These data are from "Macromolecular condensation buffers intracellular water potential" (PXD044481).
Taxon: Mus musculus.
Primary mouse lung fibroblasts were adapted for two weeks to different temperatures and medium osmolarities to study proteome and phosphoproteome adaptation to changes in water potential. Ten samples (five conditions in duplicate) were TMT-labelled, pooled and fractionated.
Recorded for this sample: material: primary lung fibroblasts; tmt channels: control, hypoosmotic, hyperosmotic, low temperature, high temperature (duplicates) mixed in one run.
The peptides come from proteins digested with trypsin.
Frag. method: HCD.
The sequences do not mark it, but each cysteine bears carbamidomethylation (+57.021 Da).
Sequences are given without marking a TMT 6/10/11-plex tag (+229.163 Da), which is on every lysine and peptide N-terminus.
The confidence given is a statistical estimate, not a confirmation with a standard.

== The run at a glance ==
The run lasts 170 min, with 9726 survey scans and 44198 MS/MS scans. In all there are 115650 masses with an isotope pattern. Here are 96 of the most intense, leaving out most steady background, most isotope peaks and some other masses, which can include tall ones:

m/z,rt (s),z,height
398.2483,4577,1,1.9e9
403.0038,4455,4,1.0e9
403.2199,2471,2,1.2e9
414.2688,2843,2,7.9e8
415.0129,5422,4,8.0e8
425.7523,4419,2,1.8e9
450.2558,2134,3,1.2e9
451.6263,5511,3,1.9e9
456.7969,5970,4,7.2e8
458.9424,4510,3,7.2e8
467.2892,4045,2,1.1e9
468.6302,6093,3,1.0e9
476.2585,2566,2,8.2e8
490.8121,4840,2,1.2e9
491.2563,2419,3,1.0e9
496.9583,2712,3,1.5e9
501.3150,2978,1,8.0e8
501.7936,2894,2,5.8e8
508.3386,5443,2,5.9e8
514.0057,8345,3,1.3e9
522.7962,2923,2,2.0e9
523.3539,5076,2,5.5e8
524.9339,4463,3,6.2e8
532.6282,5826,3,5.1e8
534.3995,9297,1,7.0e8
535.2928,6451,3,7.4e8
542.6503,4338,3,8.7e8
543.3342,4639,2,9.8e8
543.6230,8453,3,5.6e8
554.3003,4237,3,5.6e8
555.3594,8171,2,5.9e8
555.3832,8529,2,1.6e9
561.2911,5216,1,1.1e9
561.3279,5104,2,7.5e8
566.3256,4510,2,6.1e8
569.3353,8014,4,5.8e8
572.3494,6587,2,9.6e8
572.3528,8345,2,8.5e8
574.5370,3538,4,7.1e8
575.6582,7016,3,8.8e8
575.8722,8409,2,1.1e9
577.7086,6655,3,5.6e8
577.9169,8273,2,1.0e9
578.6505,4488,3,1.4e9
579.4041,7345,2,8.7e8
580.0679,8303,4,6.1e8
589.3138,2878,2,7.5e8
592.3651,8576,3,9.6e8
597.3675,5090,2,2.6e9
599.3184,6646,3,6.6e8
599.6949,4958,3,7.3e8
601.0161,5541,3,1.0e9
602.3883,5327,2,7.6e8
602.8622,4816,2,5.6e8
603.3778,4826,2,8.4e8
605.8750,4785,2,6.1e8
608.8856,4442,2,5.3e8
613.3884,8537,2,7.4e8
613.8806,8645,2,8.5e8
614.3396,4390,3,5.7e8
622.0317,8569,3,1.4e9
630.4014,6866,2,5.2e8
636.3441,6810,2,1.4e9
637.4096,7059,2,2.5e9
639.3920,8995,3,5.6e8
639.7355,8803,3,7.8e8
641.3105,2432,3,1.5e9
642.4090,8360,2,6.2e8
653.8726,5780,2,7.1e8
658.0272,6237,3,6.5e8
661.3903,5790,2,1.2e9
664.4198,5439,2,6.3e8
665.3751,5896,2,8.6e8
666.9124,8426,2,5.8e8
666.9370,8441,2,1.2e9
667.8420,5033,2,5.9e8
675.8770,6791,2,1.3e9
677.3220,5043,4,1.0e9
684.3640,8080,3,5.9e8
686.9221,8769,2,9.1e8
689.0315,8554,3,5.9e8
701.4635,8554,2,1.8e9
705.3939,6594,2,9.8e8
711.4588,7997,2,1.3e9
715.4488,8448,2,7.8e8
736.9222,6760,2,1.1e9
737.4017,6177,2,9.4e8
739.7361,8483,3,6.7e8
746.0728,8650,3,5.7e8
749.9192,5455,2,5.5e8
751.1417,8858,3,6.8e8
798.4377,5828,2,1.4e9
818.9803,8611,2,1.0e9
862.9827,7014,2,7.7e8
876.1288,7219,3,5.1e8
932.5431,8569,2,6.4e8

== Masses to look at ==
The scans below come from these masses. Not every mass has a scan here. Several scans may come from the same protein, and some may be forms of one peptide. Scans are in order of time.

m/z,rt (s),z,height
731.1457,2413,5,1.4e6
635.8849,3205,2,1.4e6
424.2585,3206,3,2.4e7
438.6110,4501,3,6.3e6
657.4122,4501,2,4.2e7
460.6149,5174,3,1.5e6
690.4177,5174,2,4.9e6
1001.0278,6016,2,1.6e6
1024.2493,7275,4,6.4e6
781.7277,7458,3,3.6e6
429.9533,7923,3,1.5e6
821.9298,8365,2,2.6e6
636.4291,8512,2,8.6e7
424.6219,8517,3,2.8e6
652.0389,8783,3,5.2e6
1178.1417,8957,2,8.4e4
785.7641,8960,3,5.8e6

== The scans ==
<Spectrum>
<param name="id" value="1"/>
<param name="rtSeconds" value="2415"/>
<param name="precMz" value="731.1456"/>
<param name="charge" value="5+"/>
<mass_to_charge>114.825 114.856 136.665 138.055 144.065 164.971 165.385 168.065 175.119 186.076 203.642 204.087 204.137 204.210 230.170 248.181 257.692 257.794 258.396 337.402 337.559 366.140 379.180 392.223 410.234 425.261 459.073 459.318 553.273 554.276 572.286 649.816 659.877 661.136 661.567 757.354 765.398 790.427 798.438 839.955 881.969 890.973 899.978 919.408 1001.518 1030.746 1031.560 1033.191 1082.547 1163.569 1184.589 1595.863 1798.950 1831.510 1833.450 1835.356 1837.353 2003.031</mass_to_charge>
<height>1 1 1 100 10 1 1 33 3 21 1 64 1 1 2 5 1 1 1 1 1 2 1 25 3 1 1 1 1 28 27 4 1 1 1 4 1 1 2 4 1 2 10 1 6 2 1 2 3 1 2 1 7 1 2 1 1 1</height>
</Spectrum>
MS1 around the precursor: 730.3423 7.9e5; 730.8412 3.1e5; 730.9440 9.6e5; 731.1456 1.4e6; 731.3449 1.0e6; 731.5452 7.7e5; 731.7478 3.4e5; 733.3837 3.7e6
Plausible peptides: unknown

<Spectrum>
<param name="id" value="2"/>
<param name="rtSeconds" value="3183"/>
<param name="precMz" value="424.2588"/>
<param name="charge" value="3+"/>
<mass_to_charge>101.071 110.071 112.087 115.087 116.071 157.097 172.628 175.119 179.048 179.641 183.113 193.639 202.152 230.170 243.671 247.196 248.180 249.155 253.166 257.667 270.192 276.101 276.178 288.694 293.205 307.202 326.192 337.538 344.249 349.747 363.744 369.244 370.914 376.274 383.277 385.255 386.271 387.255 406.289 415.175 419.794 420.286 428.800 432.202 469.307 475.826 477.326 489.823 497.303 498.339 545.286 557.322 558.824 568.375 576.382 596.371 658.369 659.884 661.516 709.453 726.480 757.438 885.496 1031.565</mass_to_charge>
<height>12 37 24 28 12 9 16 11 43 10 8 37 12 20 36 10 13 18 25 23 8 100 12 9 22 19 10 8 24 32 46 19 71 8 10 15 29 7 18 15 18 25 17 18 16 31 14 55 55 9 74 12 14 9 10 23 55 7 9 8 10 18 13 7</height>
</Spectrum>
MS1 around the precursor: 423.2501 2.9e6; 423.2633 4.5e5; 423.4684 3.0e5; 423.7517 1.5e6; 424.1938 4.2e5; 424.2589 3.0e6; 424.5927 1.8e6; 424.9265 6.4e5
Plausible peptides: {"RQVLIRPC": "99%"}
Protein: Small ribosomal subunit protein uS8 (Rps15a, P62245)
Ion assignments: {"276.10": "y2", "545.29": "y4", "658.37": "y5", "489.82": "b6-NH3 2+", "497.30": "b2-NH3", "363.74": "b4 2+", "179.05": "y1", "193.64": "b1 2+", "386.27": "b1", "420.29": "b5 2+", "112.09": "imm R-NH3", "596.37": "b3-NH3", "257.67": "b2 2+", "230.17": "whole tag", "307.20": "b3 2+", "757.44": "y6", "432.20": "y3", "249.16": "b2-NH3 2+", "415.18": "y3-NH3", "885.50": "y7", "101.07": "imm Q", "726.48": "b4", "383.28": "int(LIR)", "498.34": "b6 2+", "270.19": "int(IR)", "709.45": "b4-NH3"}

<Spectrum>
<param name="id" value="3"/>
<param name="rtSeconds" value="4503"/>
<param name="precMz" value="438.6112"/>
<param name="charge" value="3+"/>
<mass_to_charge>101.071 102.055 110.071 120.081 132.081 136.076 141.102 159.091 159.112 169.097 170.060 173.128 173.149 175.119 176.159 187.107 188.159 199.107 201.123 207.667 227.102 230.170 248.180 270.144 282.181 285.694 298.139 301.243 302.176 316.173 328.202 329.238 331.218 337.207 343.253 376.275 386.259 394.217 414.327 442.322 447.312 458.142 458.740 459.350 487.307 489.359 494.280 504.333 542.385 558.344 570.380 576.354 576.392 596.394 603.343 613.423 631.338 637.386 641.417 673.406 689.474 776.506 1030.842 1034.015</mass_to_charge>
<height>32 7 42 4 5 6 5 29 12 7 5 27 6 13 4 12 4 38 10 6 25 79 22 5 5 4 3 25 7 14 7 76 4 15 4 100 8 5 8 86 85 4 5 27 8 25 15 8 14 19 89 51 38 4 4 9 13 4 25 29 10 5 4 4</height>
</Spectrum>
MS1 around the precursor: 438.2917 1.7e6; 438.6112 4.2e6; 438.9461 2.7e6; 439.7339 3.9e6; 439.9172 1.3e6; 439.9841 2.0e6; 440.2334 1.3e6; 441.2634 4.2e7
Plausible peptides: {"VIQAPEAK": "99%"}
Protein: Importin-5 (Ipo5, Q8BKC5)
Ion assignments: {"376.28": "y1", "570.38": "b3", "442.32": "b2", "447.31": "y2", "230.17": "whole tag", "329.24": "b1", "576.35": "y3", "199.11": "int(PE-CO)", "101.07": "imm Q", "673.41": "y4", "301.24": "a1", "641.42": "b4", "227.10": "int(PE)", "558.34": "y3-H2O", "337.21": "y4 2+", "542.39": "a3", "613.42": "a4", "414.33": "a2", "328.20": "y4-H2O 2+", "169.10": "int(AP)", "102.06": "imm E", "141.10": "int(AP-CO)", "298.14": "int(APE)"}

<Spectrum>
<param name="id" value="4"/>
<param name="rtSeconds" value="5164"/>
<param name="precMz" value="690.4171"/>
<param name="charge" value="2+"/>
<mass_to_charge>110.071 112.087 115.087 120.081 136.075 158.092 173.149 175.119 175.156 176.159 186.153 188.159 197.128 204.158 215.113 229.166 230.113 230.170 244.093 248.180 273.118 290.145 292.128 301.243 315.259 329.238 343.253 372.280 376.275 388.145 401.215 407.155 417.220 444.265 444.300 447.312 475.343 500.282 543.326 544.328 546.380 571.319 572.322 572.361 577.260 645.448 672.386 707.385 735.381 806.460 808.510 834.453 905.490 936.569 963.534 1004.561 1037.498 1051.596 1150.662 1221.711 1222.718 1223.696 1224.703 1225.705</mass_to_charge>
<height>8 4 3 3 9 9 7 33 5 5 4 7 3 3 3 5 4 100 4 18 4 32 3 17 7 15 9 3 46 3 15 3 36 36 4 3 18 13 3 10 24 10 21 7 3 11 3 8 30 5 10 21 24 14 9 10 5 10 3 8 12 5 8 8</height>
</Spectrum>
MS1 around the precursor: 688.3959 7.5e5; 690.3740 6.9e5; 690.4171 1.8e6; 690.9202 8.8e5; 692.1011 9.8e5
Plausible peptides: {"VDGAYVAVK": "99%"}
Protein: E3 ubiquitin-protein ligase UBR5 (Ubr5, Q80TP3)
Ion assignments: {"230.17": "whole tag", "376.28": "y1", "444.27": "b2", "735.38": "b5", "546.38": "y3", "905.49": "b7", "834.45": "b6", "572.32": "b4", "475.34": "y2", "301.24": "a1", "329.24": "b1", "936.57": "y7", "645.45": "y4", "808.51": "y5", "1051.60": "y8", "1004.56": "b8", "544.33": "a4", "136.08": "imm Y", "806.46": "a6", "244.09": "int(DGA)", "407.16": "int(DGAY)", "292.13": "int(GAY)"}

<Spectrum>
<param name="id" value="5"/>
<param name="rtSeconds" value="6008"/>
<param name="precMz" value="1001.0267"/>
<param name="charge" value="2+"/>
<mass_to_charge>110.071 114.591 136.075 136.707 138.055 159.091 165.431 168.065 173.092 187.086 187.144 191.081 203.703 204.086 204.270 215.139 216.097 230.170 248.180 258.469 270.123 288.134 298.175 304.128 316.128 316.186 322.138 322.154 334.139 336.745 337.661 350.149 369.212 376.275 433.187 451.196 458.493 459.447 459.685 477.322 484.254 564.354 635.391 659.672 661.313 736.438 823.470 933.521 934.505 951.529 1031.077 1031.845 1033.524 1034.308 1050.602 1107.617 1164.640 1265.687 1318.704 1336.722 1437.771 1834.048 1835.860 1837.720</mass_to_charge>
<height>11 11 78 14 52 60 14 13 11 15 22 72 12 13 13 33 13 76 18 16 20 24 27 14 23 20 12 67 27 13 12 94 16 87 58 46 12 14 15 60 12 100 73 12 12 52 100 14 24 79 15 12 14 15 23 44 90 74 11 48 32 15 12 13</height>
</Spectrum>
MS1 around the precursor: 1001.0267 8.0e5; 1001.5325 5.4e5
Plausible peptides: not identified

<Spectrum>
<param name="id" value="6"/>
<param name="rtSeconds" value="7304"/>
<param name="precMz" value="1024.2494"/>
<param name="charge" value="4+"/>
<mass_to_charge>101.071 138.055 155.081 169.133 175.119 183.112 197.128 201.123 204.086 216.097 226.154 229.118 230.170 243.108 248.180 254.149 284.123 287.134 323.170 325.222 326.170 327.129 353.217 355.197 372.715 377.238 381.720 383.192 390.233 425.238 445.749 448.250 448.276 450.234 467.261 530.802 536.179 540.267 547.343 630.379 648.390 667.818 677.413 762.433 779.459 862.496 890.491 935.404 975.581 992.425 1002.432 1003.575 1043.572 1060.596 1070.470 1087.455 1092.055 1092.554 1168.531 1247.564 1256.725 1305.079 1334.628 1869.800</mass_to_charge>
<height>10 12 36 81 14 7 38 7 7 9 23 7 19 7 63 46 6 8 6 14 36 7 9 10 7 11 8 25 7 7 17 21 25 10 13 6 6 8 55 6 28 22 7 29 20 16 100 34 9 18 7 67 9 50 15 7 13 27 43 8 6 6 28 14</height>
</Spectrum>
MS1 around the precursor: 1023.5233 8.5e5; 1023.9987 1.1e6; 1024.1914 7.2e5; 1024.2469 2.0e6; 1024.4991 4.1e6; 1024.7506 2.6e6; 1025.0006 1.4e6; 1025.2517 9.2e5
Plausible peptides: none found

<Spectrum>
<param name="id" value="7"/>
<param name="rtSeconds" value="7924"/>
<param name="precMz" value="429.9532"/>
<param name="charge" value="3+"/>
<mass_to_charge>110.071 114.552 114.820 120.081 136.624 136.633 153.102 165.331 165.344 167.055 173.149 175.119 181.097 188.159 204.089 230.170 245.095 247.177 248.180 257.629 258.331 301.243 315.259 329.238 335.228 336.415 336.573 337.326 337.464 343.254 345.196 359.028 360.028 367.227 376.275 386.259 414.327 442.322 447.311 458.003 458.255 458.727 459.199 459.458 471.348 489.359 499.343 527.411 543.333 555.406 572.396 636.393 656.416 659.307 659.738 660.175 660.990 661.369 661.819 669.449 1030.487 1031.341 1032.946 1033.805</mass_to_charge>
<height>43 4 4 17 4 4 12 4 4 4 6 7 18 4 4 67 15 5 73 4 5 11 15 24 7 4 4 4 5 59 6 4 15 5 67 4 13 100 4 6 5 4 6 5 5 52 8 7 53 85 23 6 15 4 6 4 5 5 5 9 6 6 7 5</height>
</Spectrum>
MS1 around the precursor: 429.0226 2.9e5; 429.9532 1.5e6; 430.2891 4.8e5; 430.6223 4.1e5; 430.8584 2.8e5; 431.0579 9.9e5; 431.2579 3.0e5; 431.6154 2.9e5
Plausible peptides: {"LVLPM[Oxidation]IK": "99%"}
Protein: Importin-5 (Ipo5, Q8BKC5)
Ion assignments: {"442.32": "b2", "555.41": "b3", "230.17": "whole tag", "376.28": "y1", "343.25": "b1", "489.36": "y2", "572.40": "y3-CH4SO", "245.10": "int(PM[Oxidation])", "315.26": "a1", "414.33": "a2", "669.45": "y4-CH4SO", "527.41": "a3", "335.23": "y4-CH4SO 2+", "636.39": "y3", "471.35": "y2-H2O", "367.23": "y4 2+"}

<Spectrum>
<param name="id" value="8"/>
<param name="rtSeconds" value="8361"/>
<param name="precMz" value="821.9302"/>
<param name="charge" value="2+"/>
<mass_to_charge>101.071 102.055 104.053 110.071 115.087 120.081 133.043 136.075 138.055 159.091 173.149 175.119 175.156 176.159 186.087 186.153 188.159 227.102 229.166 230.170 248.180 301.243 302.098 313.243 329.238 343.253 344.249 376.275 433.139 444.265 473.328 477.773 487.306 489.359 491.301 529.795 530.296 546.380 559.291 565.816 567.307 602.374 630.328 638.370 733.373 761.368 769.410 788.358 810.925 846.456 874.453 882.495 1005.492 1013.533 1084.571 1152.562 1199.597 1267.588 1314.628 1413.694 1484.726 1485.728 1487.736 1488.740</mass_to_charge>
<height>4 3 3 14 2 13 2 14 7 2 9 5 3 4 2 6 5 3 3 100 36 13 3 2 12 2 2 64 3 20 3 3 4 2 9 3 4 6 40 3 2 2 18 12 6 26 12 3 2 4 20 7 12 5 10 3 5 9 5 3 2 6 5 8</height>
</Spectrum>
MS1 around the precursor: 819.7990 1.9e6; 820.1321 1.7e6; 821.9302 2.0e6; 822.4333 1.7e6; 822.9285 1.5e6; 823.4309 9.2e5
Plausible peptides: {"VDDAMLMFDK": "99%"}
Protein: RNA-binding protein Musashi homolog 1 (Msi1, Q61474)
Ion assignments: {"230.17": "whole tag", "376.28": "y1", "559.29": "b3", "761.37": "b5", "874.45": "b6", "444.27": "b2", "630.33": "b4", "120.08": "imm F", "301.24": "a1", "329.24": "b1", "638.37": "y3", "1005.49": "b7", "769.41": "y4", "1084.57": "y7", "491.30": "y2", "1267.59": "b9", "882.50": "y5", "733.37": "a5", "1199.60": "y8", "1314.63": "y9", "1013.53": "y6", "846.46": "a6", "1152.56": "b8", "104.05": "imm M", "433.14": "int(DDAM)", "302.10": "int(DDA)"}

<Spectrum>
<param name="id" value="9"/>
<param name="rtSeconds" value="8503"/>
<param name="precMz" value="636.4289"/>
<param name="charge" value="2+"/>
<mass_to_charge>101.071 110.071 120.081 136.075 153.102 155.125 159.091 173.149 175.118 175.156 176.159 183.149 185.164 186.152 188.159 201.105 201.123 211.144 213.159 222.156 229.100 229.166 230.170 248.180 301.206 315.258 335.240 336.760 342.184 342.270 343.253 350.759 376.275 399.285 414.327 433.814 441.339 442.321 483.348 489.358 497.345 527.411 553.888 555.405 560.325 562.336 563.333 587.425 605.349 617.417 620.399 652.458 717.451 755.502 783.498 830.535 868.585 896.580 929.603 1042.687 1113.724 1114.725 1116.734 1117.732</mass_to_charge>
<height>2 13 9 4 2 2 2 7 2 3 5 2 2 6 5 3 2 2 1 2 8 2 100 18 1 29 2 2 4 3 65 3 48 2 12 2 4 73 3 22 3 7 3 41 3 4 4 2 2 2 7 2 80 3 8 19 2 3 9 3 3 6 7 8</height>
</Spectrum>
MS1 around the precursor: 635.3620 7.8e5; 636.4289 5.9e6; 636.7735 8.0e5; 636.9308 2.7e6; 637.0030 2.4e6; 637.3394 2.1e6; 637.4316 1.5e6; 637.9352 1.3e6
Compared with scan 7, this peptide measures about 15.99 Da lighter. The peaks in common include that scan's b1, b2, b3, y1 and y2. Shifted by that mass: that scan's y3 to 620.40.
Plausible peptides: {"LVLPMIK": "98%"}
Protein: Importin-5 (Ipo5, Q8BKC5)
Ion assignments: {"230.17": "whole tag", "717.45": "y4", "442.32": "b2", "343.25": "b1", "376.28": "y1", "555.41": "b3", "315.26": "a1", "489.36": "y2", "830.54": "y5", "414.33": "a2", "929.60": "y6", "229.10": "int(PM)", "783.50": "b5", "620.40": "y3", "527.41": "a3", "342.18": "int(LPM)", "201.11": "int(PM-CO)", "896.58": "b6", "755.50": "a5", "211.14": "int(LP)", "652.46": "b4", "868.59": "a6", "183.15": "int(LP-CO)", "185.16": "int(VL-CO)", "213.16": "int(VL)"}

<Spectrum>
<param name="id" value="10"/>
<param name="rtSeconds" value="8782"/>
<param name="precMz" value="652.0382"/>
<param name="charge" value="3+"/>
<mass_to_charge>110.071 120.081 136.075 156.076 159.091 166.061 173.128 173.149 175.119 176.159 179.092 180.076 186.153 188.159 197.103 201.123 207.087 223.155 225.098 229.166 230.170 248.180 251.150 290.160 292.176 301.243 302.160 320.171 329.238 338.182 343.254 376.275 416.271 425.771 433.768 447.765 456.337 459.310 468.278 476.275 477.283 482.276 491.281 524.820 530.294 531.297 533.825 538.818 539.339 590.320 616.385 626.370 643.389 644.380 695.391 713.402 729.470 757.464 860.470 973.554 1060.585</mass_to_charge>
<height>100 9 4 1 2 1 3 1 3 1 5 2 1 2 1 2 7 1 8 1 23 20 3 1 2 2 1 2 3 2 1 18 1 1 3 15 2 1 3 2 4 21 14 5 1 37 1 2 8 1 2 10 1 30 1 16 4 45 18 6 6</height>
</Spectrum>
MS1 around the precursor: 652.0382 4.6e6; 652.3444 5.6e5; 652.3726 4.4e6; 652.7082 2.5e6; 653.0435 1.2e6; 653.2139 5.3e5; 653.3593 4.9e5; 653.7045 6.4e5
Plausible peptides: {"VSDILHSIFSSYK": "99%"}
Protein: Importin-5 (Ipo5, Q8BKC5)
Ion assignments: {"110.07": "imm H", "757.46": "b5", "531.30": "b3", "644.38": "b4", "230.17": "whole tag", "482.28": "b7-H2O 2+", "860.47": "y5", "376.28": "y1", "713.40": "y4", "447.77": "b6 2+", "491.28": "b7 2+", "626.37": "y3", "120.08": "imm F", "539.34": "y2", "225.10": "int(HS)", "207.09": "int(HS-H2O)", "1060.59": "y7", "973.55": "y6", "729.47": "a5", "136.08": "imm Y", "173.13": "int(SI-CO)", "329.24": "b1", "251.15": "int(LH)", "320.17": "int(LHS-H2O)", "201.12": "int(SI)", "538.82": "b8-H2O 2+", "616.39": "a4", "338.18": "int(LHS)", "301.24": "a1", "197.10": "int(HS-CO)", "223.16": "int(LH-CO)", "695.39": "y4-H2O", "416.27": "b2", "590.32": "y8-H2O 2+"}

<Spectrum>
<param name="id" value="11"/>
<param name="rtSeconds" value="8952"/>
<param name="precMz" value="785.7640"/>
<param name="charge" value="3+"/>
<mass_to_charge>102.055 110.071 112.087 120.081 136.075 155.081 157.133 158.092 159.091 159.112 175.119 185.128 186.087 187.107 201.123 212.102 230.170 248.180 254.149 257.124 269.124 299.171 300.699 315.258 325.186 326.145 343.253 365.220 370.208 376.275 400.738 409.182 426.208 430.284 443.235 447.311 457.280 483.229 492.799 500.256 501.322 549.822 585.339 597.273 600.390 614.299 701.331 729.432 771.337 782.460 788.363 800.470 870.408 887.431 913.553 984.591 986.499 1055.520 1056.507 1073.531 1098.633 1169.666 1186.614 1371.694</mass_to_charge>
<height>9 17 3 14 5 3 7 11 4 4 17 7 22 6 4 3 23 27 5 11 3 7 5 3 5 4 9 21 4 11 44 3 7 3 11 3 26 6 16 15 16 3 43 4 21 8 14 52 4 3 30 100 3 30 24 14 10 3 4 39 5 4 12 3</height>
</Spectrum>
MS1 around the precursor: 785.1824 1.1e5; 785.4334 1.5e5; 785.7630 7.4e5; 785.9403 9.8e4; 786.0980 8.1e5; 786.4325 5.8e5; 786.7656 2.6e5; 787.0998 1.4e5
Plausible peptides: {"LSAVEAIANAISVVSSNGPGNR": "99%"}
Protein: E3 ubiquitin-protein ligase UBR5 (Ubr5, Q80TP3)
Ion assignments: {"800.47": "b6", "729.43": "b5", "1073.53": "y11", "887.43": "y9", "788.36": "y8", "913.55": "b7", "230.17": "whole tag", "186.09": "int(AN)", "600.39": "b4", "175.12": "y1", "501.32": "b3", "500.26": "y5", "984.59": "b8", "701.33": "y7", "1186.61": "y12", "443.24": "y4", "257.12": "int(ANA)", "158.09": "y1-NH3", "986.50": "y10", "102.06": "imm E", "343.25": "b1", "614.30": "y6", "185.13": "int(AI)", "426.21": "y4-NH3", "157.13": "int(AI-CO)", "299.17": "int(IAN)", "483.23": "y5-NH3", "187.11": "int(SV)", "1098.63": "b9", "597.27": "y6-NH3", "201.12": "int(IS)", "159.11": "int(SV-CO)", "1056.51": "y11-NH3", "771.34": "y8-NH3", "1169.67": "b10", "326.15": "int(NGPG)", "370.21": "int(AIAN)", "870.41": "y9-NH3", "315.26": "a1", "269.12": "int(NGP)", "430.28": "b2", "1055.52": "y11-H2O", "1371.69": "y14", "112.09": "imm R-NH3", "782.46": "b6-H2O", "212.10": "int(GPG)", "155.08": "int(GP)"}

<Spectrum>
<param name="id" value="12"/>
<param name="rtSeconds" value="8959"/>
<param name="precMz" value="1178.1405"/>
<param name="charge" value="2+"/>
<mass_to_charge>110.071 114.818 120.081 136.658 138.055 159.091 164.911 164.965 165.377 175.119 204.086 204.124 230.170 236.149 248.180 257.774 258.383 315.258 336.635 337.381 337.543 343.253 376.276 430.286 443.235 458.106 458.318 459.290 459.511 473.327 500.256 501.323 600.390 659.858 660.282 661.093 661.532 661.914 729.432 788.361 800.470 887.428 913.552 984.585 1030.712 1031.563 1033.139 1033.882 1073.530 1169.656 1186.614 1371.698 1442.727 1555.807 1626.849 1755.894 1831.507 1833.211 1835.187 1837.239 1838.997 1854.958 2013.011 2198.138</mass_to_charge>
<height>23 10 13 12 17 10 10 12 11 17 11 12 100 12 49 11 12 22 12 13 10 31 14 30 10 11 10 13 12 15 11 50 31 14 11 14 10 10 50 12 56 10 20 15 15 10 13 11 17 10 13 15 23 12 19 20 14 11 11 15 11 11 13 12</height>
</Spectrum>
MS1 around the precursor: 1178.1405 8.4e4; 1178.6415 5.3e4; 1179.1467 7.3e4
Same neutral mass as scan 11, at another charge and at about the same time. The peaks in common include that scan's y1, y4, y5, y8, y9, y11, y12 and y14.
Plausible peptides: {"LSAVEAIANAISVVSSNGPGNR": "99%"}
Protein: E3 ubiquitin-protein ligase UBR5 (Ubr5, Q80TP3)
Ion assignments: {"230.17": "whole tag", "800.47": "b6", "729.43": "b5", "501.32": "b3", "343.25": "b1", "600.39": "b4", "430.29": "b2", "1442.73": "y15", "315.26": "a1", "913.55": "b7", "1755.89": "y18", "1626.85": "y17", "175.12": "y1", "1073.53": "y11", "1371.70": "y14", "473.33": "a3", "984.59": "b8", "1186.61": "y12", "788.36": "y8", "1555.81": "y16", "1854.96": "y19", "1839.00": "b17-NH3", "500.26": "y5", "443.24": "y4", "887.43": "y9"}

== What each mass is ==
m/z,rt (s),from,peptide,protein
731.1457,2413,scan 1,unknown,-
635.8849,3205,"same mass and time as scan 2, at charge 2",RQVLIRPC,Rps15a
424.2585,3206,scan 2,RQVLIRPC,Rps15a
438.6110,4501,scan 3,VIQAPEAK,Ipo5
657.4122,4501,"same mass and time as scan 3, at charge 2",VIQAPEAK,Ipo5
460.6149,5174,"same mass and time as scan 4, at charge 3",VDGAYVAVK,Ubr5
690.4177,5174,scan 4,VDGAYVAVK,Ubr5
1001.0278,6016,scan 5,unknown,-
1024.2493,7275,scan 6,unknown,-
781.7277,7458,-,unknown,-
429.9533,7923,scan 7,LVLPM[Oxidation]IK,Ipo5
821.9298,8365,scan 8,VDDAMLMFDK,Msi1
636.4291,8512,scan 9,LVLPMIK,Ipo5
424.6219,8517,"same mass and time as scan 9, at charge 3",LVLPMIK,Ipo5
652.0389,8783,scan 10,VSDILHSIFSSYK,Ipo5
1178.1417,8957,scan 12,LSAVEAIANAISVVSSNGPGNR,Ubr5
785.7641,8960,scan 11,LSAVEAIANAISVVSSNGPGNR,Ubr5

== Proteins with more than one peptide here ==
- Scans 3, 7, 9 and 10: 3 peptides of Importin-5 (Ipo5, Q8BKC5). These scans cover residues 354-360, 842-854 and 954-961 of its 1097 residues.
- Scans 4, 11 and 12: 2 peptides of E3 ubiquitin-protein ligase UBR5 (Ubr5, Q80TP3). These scans cover residues 667-675 and 950-971 of its 2792 residues.